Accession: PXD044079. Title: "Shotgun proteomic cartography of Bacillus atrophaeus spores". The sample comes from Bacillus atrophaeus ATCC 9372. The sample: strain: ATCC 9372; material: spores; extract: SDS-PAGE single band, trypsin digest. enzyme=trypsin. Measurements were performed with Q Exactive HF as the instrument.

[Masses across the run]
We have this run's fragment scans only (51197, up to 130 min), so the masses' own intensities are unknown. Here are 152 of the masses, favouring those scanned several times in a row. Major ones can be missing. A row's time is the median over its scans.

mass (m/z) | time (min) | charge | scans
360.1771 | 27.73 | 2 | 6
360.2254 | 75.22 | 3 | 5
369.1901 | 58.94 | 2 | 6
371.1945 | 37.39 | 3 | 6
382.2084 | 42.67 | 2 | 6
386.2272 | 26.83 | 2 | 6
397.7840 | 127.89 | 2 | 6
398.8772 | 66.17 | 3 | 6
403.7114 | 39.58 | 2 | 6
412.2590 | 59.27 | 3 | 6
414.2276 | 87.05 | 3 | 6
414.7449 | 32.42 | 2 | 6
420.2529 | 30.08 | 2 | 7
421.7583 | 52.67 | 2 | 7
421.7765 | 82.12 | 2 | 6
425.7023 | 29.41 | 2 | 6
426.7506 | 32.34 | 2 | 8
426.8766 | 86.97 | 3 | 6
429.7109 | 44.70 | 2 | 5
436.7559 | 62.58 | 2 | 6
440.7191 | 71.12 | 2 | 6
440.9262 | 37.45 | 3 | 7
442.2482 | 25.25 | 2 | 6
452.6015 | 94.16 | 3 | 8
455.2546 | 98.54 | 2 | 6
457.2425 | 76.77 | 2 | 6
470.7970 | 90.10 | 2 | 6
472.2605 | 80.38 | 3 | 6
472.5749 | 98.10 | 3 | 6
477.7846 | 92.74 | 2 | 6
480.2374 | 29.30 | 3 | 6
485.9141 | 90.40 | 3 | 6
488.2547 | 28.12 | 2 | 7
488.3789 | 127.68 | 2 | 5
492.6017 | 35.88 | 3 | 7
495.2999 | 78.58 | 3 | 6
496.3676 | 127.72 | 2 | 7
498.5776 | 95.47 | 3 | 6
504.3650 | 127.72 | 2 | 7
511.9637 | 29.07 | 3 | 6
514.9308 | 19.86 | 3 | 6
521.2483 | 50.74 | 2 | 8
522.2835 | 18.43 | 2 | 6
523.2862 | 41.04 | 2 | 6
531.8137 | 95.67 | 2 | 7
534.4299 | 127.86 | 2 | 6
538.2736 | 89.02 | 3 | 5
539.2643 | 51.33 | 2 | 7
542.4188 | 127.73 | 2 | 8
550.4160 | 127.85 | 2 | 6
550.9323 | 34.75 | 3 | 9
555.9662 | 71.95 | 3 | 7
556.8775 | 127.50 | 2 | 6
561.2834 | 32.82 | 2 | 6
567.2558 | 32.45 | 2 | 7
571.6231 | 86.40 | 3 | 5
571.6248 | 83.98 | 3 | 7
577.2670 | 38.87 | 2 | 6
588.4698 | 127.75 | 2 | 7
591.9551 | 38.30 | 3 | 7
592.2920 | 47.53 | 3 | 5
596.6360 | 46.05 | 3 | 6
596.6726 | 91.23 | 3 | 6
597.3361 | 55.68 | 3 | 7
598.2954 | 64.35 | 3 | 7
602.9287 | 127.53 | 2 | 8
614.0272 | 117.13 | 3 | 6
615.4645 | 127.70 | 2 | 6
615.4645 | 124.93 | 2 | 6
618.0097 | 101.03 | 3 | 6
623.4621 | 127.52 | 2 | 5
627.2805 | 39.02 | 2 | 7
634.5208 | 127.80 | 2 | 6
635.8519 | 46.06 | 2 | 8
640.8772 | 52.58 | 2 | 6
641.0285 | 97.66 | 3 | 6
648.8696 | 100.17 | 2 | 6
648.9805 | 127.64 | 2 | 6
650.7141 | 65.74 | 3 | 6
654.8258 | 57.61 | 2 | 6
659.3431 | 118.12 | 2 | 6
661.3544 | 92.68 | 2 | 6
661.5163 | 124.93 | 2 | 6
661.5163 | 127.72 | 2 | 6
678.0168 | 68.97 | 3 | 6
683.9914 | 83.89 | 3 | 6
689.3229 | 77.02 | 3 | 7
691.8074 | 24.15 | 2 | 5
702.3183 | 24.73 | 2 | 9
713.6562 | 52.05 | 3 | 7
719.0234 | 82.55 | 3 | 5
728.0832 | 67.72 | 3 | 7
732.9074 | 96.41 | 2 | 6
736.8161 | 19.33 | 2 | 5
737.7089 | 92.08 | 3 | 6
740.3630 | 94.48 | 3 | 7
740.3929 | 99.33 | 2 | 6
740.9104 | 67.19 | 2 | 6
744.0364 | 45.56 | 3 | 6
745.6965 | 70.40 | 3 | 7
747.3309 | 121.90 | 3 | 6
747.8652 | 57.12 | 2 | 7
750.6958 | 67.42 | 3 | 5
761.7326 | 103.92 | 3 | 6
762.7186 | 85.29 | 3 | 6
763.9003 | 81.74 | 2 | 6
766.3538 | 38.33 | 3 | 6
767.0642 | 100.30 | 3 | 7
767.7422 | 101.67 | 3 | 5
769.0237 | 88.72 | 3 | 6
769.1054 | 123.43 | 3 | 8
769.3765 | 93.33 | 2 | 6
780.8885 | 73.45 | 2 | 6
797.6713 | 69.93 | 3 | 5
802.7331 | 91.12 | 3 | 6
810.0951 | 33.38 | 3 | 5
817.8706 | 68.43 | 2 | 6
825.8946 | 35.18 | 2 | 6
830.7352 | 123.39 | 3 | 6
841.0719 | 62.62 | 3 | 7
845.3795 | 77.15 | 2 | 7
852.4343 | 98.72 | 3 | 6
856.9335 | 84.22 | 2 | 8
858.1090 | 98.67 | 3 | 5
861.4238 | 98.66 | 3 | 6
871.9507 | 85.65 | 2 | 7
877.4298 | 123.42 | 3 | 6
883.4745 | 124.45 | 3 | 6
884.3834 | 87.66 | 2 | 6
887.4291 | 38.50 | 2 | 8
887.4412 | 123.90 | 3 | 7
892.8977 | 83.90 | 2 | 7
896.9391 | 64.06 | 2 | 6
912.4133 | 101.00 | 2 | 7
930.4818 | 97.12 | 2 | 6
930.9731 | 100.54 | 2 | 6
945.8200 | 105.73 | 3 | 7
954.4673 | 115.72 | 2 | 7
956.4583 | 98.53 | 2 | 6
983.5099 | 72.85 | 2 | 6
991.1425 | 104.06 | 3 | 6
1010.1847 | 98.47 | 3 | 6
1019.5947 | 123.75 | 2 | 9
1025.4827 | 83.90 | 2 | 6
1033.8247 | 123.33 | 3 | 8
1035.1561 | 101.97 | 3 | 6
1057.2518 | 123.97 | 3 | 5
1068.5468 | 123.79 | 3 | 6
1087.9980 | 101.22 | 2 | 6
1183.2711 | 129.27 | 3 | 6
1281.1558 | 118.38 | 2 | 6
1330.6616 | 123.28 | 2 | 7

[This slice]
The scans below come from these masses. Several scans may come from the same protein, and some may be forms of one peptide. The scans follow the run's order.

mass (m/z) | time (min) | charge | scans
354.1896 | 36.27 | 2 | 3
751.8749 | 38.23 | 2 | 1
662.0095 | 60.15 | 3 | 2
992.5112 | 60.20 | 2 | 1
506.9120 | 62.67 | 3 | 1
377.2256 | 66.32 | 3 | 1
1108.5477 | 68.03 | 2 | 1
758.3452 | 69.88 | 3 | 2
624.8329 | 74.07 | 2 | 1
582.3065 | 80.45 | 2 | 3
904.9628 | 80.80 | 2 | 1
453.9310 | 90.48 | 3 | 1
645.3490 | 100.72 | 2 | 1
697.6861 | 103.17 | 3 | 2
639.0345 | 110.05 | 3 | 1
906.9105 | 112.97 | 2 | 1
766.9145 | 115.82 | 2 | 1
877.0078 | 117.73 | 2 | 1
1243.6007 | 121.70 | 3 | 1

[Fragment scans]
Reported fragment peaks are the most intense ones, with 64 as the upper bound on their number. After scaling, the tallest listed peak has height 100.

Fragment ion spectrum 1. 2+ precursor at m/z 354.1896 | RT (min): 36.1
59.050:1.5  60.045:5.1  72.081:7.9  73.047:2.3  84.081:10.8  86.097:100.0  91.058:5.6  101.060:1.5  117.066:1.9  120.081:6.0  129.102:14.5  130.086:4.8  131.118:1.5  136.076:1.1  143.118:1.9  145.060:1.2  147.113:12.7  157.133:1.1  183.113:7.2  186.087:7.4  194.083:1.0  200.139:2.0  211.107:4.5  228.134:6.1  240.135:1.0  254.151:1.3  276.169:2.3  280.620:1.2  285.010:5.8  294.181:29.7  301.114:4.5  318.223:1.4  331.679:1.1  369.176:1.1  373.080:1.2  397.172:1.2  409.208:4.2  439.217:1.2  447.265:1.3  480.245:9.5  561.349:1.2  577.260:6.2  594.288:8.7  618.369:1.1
Match: none found

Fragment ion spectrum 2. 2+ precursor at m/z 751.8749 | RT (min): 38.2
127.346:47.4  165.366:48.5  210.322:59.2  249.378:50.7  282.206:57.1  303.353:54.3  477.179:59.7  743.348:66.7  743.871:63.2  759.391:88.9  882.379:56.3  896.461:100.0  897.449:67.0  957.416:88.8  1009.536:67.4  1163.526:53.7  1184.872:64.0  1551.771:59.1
Match: GSGYQLHIQNEQK at M+1
Conf.: 80%
Ion assignments:
896.46	y7
759.39	y6
1009.54	y8
743.35	b7

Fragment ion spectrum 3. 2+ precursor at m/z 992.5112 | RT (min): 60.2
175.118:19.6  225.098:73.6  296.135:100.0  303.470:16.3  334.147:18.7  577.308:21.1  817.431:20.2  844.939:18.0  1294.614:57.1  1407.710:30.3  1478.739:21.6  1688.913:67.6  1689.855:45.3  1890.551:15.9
Match: SHAPLAIGGFTDANEEKVK
Conf.: 90%
Ion assignments:
296.14	b3
225.10	b2
1688.91	y16
1294.61	y12
1407.71	y13
1478.74	y14
577.31	b6
817.43	y7
844.94	y16(2+)

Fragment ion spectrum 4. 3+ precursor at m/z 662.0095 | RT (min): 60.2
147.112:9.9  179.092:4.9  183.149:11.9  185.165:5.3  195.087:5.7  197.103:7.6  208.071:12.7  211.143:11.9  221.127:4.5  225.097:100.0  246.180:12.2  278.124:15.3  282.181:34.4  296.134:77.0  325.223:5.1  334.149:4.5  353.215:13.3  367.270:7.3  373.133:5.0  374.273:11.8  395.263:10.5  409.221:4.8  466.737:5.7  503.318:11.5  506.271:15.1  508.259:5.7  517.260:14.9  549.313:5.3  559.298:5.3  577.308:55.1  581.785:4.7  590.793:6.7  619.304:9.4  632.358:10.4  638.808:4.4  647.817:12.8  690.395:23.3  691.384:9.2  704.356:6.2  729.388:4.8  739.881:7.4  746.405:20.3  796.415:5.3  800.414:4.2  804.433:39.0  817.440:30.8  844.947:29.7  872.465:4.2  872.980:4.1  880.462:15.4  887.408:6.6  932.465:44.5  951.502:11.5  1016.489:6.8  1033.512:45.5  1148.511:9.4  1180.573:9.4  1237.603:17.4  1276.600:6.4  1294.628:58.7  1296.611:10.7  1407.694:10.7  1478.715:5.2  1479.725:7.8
The same neutral mass as scan 3, in a different charge state and at about the same time. Recurring here: scan 3's b2, b3, b6, y7, y12, y13 and y16(2+).
Match: SHAPLAIGGFTDANEEKVK
Conf.: 99%
Ion assignments:
225.10	b2
296.13	b3
1294.63	y12
577.31	b6
1033.51	y9
932.47	y8
804.43	b9
282.18	internal-APL
817.44	y7
844.95	y16(2+)
690.40	b7
746.41	y6
1237.60	y11
880.46	y17(2+)
278.12	b3-H2O
506.27	b5
517.26	y9(2+)
353.22	internal-APLA
647.82	y12(2+)
246.18	y2
183.15	internal-PL-CO
211.14	internal-PL
374.27	y3
951.50	b10
503.32	y4
1407.69	y13
395.26	internal-PLAI
632.36	y5
147.11	y1
1180.57	y10
619.30	y11(2+)
197.10	a2
739.88	y14(2+)
1016.49	y9-NH3
590.79	y10(2+)
1276.60	y12-H2O
704.36	y13(2+)
466.74	y8(2+)
508.26	y9-H2O(2+)
549.31	a6
796.42	y15(2+)
559.30	b6-H2O
373.13	internal-NEE
409.22	y7(2+)
581.79	y10-H2O(2+)
638.81	y12-H2O(2+)
800.41	y7-NH3

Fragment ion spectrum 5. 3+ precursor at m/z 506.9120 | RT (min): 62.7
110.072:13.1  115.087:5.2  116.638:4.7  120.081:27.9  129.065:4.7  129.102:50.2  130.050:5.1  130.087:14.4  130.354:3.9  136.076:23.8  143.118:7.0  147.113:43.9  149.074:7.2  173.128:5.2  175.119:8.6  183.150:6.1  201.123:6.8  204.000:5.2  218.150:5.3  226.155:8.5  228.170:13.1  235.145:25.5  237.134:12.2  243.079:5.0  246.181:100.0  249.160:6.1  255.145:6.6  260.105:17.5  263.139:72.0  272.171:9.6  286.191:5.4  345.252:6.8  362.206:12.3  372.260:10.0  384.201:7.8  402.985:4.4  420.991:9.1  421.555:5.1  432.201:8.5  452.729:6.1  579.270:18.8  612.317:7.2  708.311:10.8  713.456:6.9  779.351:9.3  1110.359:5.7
Match: VHFVEQAEFC(+57.02)PR
Conf.: 99%
Ion assignments:
120.08	imm(F)
579.27	y4
110.07	imm(H)
237.13	b2
708.31	y5
272.17	y2
779.35	y6
175.12	y1
432.20	y3
384.20	b3
612.32	b5
255.15	y2-NH3

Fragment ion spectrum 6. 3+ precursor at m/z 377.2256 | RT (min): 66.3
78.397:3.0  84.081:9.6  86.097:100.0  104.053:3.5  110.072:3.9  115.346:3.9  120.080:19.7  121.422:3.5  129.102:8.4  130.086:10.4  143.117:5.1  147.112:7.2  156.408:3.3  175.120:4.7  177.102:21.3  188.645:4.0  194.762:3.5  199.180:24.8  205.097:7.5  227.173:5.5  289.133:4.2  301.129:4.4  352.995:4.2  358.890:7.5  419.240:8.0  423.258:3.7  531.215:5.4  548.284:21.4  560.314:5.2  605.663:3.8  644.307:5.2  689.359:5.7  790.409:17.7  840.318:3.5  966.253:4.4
Match: LLLTEHYLK
Conf.: 99%
Ion assignments:
86.10	imm(L/I)
199.18	a2
790.41	y6
130.09	y1-NH3
84.08	imm(K-NH3)
129.10	y1-H2O
147.11	y1
689.36	y5
227.17	b2
531.22	internal-TEHY
560.31	y4
301.13	internal-HY
110.07	imm(H)
423.26	y3

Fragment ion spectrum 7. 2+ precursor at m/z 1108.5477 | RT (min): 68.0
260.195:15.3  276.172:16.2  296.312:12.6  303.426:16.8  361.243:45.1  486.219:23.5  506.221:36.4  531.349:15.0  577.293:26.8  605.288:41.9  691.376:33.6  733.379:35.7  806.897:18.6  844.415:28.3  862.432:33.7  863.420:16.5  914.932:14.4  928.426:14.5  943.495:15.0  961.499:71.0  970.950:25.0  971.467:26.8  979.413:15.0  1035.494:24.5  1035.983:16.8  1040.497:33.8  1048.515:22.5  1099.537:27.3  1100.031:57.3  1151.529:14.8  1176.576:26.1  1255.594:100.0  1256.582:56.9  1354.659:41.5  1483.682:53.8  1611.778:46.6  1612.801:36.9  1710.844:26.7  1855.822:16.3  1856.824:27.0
Match: FKDDVKEVSQGYEC(+57.02)GITIK
Conf.: 99%
Ion assignments:
1255.59	y11
961.50	b8
1100.03	precursor-NH3(2+)
1483.68	y13
1611.78	y14
361.24	y3
605.29	b5
1354.66	y12
506.22	b4
733.38	b6
1040.50	y9
862.43	b7
691.38	y6
844.42	b7-H2O
1099.54	precursor-H2O(2+)
1856.82	b16 M+1
577.29	a5
1710.84	y15
1176.58	b10
970.95	y17(2+)
1035.49	b18(2+)
1048.52	b9
1855.82	b16
276.17	b2
260.20	y2
943.50	b8-H2O
531.35	y5
1151.53	y10-NH3
928.43	b16(2+)

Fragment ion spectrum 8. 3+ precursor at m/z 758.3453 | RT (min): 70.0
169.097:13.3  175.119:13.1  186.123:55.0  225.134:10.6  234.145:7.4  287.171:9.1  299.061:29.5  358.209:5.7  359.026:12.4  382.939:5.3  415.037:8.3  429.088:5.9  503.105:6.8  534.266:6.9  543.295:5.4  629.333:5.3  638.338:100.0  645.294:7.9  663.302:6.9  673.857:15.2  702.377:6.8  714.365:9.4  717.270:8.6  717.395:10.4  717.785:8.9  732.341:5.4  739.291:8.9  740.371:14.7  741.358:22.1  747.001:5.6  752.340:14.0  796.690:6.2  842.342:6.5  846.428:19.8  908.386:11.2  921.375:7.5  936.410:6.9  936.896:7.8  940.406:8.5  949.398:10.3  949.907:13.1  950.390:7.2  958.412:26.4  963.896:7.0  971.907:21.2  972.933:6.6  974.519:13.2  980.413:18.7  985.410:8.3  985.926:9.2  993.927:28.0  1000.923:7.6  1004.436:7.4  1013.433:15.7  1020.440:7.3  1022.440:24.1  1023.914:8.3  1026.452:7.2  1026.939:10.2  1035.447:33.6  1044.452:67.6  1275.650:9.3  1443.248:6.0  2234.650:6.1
Match: no peptide assigned

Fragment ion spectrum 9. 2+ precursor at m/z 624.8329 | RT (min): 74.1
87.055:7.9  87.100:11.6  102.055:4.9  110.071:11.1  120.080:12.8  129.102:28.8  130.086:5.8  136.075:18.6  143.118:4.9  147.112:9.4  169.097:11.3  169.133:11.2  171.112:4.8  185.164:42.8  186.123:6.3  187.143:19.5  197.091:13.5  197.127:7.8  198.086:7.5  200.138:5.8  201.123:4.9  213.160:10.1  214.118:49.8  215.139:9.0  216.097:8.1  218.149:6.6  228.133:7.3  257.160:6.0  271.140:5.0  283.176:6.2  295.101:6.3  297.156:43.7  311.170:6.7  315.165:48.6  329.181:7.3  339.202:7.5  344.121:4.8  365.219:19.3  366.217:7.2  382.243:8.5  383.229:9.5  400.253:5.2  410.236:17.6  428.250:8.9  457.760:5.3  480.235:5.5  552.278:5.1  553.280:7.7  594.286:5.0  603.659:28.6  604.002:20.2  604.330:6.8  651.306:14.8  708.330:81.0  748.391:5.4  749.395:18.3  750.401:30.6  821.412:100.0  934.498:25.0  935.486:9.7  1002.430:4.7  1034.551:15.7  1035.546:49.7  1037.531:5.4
Match: VNTILGGNDFAK
Conf.: 99%
Ion assignments:
821.41	y8
708.33	y7
214.12	b2
1035.55	y10
315.17	b3
297.16	b3-H2O
129.10	y1-H2O
934.50	y9
187.14	internal-TI-CO
365.22	y3
410.24	b4-H2O
651.31	y6
197.09	b2-NH3
120.08	imm(F)
147.11	y1
215.14	internal-TI
428.25	b4
216.10	internal-NT
87.06	imm(N)
197.13	internal-TI-H2O
198.09	internal-NT-H2O
329.18	internal-NTI
228.13	internal-LGG
311.17	internal-NTI-H2O
218.15	y2
186.12	a2
130.09	y1-NH3
200.14	y2-H2O
400.25	a4
594.29	y5
201.12	y2-NH3
143.12	internal-LG-CO
344.12	internal-GGND
171.11	internal-LG

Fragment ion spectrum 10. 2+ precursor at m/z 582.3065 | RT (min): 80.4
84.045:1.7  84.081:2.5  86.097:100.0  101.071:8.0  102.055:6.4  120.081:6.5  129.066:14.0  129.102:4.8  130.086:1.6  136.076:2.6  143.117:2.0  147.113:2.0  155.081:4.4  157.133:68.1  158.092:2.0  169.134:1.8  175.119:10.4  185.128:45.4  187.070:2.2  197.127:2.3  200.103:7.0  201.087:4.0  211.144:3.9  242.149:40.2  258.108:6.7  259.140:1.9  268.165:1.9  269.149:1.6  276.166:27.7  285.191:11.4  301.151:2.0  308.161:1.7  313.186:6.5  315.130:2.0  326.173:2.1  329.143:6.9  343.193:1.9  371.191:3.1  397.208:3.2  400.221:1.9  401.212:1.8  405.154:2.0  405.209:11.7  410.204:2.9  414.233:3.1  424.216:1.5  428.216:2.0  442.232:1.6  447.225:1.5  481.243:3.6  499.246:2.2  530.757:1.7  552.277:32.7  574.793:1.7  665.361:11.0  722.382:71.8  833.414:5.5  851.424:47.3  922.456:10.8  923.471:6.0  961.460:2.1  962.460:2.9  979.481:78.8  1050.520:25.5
Match: LAGAEGLFETR
Conf.: 99%
Ion assignments:
86.10	imm(L/I)
979.48	y9
722.38	y6
157.13	a2
851.42	y7
185.13	b2
242.15	b3
552.28	y4
276.17	y2
1050.52	y10
129.07	internal-AG
405.21	y3
285.19	a4
665.36	y5
922.46	y8
175.12	y1
101.07	internal-AG-CO
200.10	internal-AGA
329.14	internal-AGAE
258.11	internal-GAE
120.08	imm(F)
313.19	b4
102.06	imm(E)
833.41	y7-H2O
201.09	internal-AE
481.24	b6-H2O
371.19	internal-AEGL
414.23	a5
962.46	y9-NH3
499.25	b6
187.07	internal-EG
158.09	y1-NH3
315.13	internal-GAEG
259.14	y2-NH3
84.05	imm(E-H2O)
442.23	b5
447.23	internal-EGLF
424.22	b5-H2O

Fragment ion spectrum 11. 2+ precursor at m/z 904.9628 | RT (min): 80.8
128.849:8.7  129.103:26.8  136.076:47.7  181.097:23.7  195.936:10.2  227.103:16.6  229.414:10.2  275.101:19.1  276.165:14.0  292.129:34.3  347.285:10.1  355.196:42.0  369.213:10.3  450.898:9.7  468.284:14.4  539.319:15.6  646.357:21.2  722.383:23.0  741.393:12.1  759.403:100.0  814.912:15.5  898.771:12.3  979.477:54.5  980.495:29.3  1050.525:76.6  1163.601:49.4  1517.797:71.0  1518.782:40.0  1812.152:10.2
Relative to scan 10, this peptide measures about 645.31 Da heavier. Shared peaks include scan 10's y2, y6, y9 and y10.
Match: YQPEKLAGAEGLFETR
Conf.: 90%
Ion assignments:
759.40	b6
1050.53	y10
1517.80	y14
979.48	y9
1163.60	y11
136.08	imm(Y)
355.20	internal-PEK
292.13	b2
722.38	y6
646.36	y12(2+)
275.10	b2-NH3
227.10	internal-PE
539.32	internal-PEKLA
814.91	y15-NH3(2+)
468.28	internal-PEKL
276.17	y2
741.39	b6-H2O

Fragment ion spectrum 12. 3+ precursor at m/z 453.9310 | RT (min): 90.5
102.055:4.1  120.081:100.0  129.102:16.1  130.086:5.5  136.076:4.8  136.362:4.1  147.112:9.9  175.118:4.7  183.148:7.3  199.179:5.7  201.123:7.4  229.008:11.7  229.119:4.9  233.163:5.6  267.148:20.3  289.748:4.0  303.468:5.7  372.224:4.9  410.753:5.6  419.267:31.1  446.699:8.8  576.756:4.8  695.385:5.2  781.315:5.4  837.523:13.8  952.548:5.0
Match: FFLDPIRVPQK
Conf.: 90%
Ion assignments:
120.08	imm(F)
419.27	y7(2+)
267.15	a2
129.10	y1-H2O
837.52	y7
147.11	y1
201.12	internal-LD-CO
410.75	y7-NH3(2+)
130.09	y1-NH3
952.55	y8
372.22	y3
229.12	internal-LD

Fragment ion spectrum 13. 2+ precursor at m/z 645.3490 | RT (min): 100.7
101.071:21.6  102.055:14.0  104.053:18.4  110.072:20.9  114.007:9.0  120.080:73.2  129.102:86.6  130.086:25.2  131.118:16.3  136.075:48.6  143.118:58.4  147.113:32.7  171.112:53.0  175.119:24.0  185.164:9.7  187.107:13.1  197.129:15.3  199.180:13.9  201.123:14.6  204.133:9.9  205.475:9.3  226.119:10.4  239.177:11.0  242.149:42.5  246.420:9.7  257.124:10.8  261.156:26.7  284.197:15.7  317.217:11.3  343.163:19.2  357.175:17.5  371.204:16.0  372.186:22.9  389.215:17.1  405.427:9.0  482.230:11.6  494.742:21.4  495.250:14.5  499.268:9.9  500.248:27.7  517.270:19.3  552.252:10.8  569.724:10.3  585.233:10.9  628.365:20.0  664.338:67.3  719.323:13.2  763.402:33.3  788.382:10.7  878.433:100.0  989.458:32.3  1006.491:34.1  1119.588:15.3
Match: GLLQDVFQQNK
Conf.: 99%
Ion assignments:
878.43	y7
129.10	y1-H2O
120.08	imm(F)
664.34	y5
143.12	a2
171.11	b2
242.15	internal-LQ
1006.49	y8
763.40	y6
147.11	y1
989.46	y8-NH3
500.25	y4-NH3
261.16	y2
130.09	y1-NH3
372.19	y3-NH3
101.07	imm(Q)
494.74	y8-H2O(2+)
517.27	y4
343.16	internal-QDV
357.18	internal-LQD
389.22	y3
371.20	y3-H2O
284.20	b3
1119.59	y9
257.12	internal-QQ

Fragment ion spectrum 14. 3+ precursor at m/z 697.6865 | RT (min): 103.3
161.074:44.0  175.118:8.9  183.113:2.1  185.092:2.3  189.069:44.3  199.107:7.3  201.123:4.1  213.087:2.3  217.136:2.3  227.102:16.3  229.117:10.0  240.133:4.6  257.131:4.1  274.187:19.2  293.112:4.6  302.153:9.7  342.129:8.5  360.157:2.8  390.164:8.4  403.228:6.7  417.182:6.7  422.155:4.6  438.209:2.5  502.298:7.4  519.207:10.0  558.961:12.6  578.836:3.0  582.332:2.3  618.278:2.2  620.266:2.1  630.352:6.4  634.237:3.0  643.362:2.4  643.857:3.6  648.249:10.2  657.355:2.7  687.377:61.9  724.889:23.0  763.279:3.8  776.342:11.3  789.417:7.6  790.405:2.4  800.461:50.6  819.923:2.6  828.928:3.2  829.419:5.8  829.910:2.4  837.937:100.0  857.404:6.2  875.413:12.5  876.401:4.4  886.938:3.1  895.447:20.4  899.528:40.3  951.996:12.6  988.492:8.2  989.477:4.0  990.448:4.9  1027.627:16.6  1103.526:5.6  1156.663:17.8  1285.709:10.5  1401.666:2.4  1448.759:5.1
Match: GMLDPEYEEKVIGQVEVR
Conf.: 99%
Ion assignments:
837.94	y14(2+)
687.38	y6
800.46	y7
189.07	b2
161.07	a2
899.53	y8
724.89	y12(2+)
895.45	y15(2+)
274.19	y2
1156.66	y10
1027.63	y9
227.10	internal-PE
952.00	y16(2+)
776.34	internal-PEYEEK
1285.71	y11
648.25	internal-PEYEE
229.12	internal-LD
519.21	internal-PEYE
302.15	b3
175.12	y1
342.13	internal-DPE
390.16	internal-PEY
789.42	y13(2+)
502.30	y4
199.11	internal-PE-CO
403.23	y3
417.18	b4
630.35	y5
829.42	y14-NH3(2+)
1448.76	y12
422.16	internal-EYE
293.11	internal-EY
201.12	internal-LD-CO
828.93	y14-H2O(2+)
886.94	y15-NH3(2+)
578.84	y10(2+)
360.16	internal-MLD
643.36	y11(2+)
185.09	internal-DP-CO
213.09	internal-DP

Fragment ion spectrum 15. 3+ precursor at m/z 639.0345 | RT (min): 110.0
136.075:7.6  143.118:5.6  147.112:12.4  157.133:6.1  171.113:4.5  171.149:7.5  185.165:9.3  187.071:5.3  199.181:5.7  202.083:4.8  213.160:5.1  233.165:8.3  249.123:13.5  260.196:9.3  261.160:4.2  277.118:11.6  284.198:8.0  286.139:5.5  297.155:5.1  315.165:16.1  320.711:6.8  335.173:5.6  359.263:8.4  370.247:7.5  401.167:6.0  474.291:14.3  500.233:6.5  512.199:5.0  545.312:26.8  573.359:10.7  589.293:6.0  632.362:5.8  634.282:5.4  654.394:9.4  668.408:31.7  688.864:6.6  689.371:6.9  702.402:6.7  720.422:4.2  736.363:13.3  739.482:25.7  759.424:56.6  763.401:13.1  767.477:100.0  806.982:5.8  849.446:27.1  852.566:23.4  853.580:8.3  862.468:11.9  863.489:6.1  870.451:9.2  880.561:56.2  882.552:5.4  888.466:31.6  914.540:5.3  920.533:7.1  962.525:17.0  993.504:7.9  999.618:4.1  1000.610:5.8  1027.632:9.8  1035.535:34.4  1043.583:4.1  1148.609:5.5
Match: LIRDGIVIFEGEVDVLK
Conf.: 99%
Ion assignments:
767.48	b7
759.42	y7
880.56	b8
1035.54	y9
668.41	b6
888.47	y8
739.48	a7
852.57	a8
474.29	y4
249.12	internal-FE-CO
147.11	y1
277.12	internal-FE
573.36	y5
1027.63	b9
185.17	internal-IV-CO
260.20	y2
870.45	y8-H2O
359.26	y3
233.17	internal-IF-CO
702.40	y6
401.17	internal-GEVD
199.18	a2
286.14	internal-DGI
1148.61	y10
187.07	internal-EG
213.16	internal-IV
261.16	internal-IF
Likely also present: GLLMVMSGIEVK (2+), giving b2 171.11, b3 284.20, y6 632.36, y7 763.40, y8 862.47, y9 993.50

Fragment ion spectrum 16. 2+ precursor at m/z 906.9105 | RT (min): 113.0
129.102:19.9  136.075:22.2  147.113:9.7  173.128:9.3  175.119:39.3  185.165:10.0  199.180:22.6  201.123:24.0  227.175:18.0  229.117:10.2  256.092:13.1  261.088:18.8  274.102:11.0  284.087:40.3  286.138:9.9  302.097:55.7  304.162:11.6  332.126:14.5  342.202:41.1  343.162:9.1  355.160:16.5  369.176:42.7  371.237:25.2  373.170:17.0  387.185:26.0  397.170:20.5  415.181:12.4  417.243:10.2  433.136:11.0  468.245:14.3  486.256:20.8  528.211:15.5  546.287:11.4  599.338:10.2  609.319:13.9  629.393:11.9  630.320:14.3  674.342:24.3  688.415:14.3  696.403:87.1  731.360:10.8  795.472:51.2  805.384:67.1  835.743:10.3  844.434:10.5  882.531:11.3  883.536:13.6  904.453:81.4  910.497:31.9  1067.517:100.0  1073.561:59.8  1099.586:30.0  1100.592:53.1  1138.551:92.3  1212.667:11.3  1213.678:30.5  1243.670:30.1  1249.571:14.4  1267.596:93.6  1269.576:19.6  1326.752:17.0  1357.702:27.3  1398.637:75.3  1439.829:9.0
Match: EGDIMEAYVMQEIER
Conf.: 99%
Ion assignments:
1067.52	y8
1267.60	y10
1138.55	y9
904.45	y7
1398.64	y11
805.38	y6
302.10	b3
284.09	b3-H2O
175.12	y1
387.19	a4
674.34	y5
201.12	internal-DI-CO
136.08	imm(Y)
397.17	b4-H2O
261.09	internal-ME
528.21	b5-H2O
332.13	internal-MEA
415.18	b4
304.16	y2
546.29	y4
274.10	a3
229.12	internal-DI
417.24	y3
286.14	internal-GDI
Likely also present: ILDLNGLYDVPVEPVR (2+), giving b2 227.18, b3 342.20, y3 371.24, y6 696.40, y7 795.47, y8 910.50, y9 1073.56, y11 1243.67, y12 1357.70

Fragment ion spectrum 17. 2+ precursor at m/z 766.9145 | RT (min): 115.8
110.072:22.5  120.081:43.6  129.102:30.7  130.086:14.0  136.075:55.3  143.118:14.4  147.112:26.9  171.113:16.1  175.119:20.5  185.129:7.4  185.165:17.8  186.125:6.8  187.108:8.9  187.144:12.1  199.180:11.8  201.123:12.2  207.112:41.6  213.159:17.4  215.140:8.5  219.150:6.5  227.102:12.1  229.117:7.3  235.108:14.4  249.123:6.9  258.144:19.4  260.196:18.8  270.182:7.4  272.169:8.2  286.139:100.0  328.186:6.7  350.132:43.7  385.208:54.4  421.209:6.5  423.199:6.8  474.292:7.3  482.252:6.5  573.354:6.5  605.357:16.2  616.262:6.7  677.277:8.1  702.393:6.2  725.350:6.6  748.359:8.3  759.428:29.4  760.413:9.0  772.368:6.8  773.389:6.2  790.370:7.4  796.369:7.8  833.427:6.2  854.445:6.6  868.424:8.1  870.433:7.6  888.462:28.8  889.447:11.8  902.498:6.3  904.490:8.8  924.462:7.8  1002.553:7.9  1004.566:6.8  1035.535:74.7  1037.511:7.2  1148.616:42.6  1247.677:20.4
Compared with scan 15, this peptide measures about 382.27 Da lighter. The peaks in common include that scan's y2, y4, y5, y6, y7, y8, y9 and y10. Moved by the same mass: scan 15's b6 to 286.14 (b3 here), b7 to 385.21 (b4 here).
Match: DGIVIFEGEVDVLK
Conf.: 99%
Ion assignments:
286.14	b3
1035.54	y9
385.21	b4
120.08	imm(F)
1148.62	y10
129.10	y1-H2O
759.43	y7
888.46	y8
147.11	y1
1247.68	y11
258.14	a3
260.20	y2
185.17	internal-IV-CO
213.16	internal-IV
171.11	internal-GI
143.12	internal-GI-CO
130.09	y1-NH3
201.12	internal-EV-CO
270.18	internal-GIV
229.12	internal-EV
474.29	y4
328.19	internal-DVL
573.35	y5
702.39	y6

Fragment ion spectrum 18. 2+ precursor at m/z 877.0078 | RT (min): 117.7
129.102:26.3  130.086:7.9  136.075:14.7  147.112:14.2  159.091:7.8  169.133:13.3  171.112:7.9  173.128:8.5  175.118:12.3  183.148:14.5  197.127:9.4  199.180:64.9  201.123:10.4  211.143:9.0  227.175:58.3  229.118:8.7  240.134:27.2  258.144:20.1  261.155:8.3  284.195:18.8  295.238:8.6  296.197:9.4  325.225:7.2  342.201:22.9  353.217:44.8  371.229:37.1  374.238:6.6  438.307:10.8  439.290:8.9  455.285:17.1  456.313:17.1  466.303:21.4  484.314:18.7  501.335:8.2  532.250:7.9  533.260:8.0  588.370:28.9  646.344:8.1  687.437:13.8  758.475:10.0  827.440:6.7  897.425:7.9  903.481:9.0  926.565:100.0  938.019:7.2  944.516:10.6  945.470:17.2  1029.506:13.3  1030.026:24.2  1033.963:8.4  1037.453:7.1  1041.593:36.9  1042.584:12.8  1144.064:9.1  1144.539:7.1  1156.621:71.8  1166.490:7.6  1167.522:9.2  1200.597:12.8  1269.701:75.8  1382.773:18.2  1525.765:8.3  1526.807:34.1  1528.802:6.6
Match: LLGSILDDPAAVSQLLK
Conf.: 99%
Ion assignments:
926.57	y9
1269.70	y12
1156.62	y11
199.18	a2
227.18	b2
353.22	b4-H2O
371.23	b4
1041.59	y10
588.37	y5
240.13	internal-PAA
129.10	y1-H2O
342.20	internal-ILD
466.30	b5-H2O
258.14	internal-LGS
284.20	b3
484.31	b5
1382.77	y13
456.31	a5
147.11	y1
687.44	y6
201.12	internal-SI
758.48	y7
229.12	internal-LD
173.13	internal-SI-CO
501.34	y4
130.09	y1-NH3
171.11	internal-LG
827.44	b8

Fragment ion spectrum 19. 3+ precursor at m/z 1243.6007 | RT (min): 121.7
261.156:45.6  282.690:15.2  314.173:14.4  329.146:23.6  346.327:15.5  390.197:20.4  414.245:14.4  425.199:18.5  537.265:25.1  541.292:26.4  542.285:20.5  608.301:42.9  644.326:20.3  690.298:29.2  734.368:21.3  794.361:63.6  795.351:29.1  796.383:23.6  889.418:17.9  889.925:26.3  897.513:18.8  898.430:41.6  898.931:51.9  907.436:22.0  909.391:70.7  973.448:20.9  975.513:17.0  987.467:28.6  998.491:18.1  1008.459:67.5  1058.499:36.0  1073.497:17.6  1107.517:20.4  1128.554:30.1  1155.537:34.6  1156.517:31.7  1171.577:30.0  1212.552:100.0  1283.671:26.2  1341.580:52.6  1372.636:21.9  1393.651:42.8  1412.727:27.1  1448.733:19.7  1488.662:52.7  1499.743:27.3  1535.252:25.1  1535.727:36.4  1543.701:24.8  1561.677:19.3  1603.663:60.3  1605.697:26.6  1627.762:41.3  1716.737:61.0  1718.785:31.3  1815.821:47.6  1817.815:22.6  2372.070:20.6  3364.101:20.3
Match: unknown
Seems to contain ions of: QAELVVKEEGTVEEGNTVVLDFEGFVDGEAFEGGK (3+), giving y3 261.16, b3 329.15, y4 390.20, y5 537.27, y6 608.30, y9 909.39, y10 1008.46, y11 1155.54, y12 1212.55, b13 1412.73, y14 1488.66

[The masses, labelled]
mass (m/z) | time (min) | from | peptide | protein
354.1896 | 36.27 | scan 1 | not assigned | -
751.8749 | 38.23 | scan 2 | GSGYQLHIQNEQK at M+1 (uncertain) | Probable licABCH operon regulator (A0ABM5M2B9), if the peptide is right
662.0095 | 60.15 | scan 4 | SHAPLAIGGFTDANEEKVK | YthA (A0ABM5M0K8)
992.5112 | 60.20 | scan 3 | SHAPLAIGGFTDANEEKVK | YthA (A0ABM5M0K8)
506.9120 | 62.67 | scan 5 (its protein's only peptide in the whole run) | VHFVEQAEFC(+57.02)PR | UPF0302 protein BATR1942_09160 (A0ABM5LXZ7) (rests on one peptide)
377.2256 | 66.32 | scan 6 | LLLTEHYLK | Probable licABCH operon regulator (A0ABM5M2B9)
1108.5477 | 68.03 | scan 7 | FKDDVKEVSQGYEC(+57.02)GITIK | infB
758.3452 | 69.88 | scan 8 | not assigned | -
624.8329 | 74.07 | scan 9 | VNTILGGNDFAK | Probable licABCH operon regulator (A0ABM5M2B9)
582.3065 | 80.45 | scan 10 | LAGAEGLFETR | YthA (A0ABM5M0K8)
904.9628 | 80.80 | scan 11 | YQPEKLAGAEGLFETR | YthA (A0ABM5M0K8)
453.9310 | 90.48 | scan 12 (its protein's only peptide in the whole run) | FFLDPIRVPQK | Methyltransferase (A0ABM5M325) (rests on one peptide)
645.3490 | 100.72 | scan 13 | GLLQDVFQQNK | Probable licABCH operon regulator (A0ABM5M2B9)
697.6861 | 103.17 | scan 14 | GMLDPEYEEKVIGQVEVR | infB
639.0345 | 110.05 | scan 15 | LIRDGIVIFEGEVDVLK | infB
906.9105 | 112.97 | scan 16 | EGDIMEAYVMQEIER | infB
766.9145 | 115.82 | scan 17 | DGIVIFEGEVDVLK | infB
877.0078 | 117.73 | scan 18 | LLGSILDDPAAVSQLLK | Probable licABCH operon regulator (A0ABM5M2B9)
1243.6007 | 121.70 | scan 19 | not assigned | -

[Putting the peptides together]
- Scans 3, 4, 10 and 11: 3 peptides of YthA (BATR1942_13150, A0ABM5M0K8). These scans cover residues 248-282 of its 443 residues.
- Scans 6, 9, 13 and 18: 4 peptides of Probable licABCH operon regulator (BATR1942_17255, A0ABM5M2B9). These scans cover residues 74-84, 101-109, 476-487 and 610-626 of its 643 residues. Scan 2 may belong here too.
- Scans 7, 14, 15, 16 and 17: 5 peptides of Translation initiation factor IF-2 (infB, A0ABM5LWF1). These scans cover residues 616-633, 662-678, 680-698 and 705-719 of its 720 residues.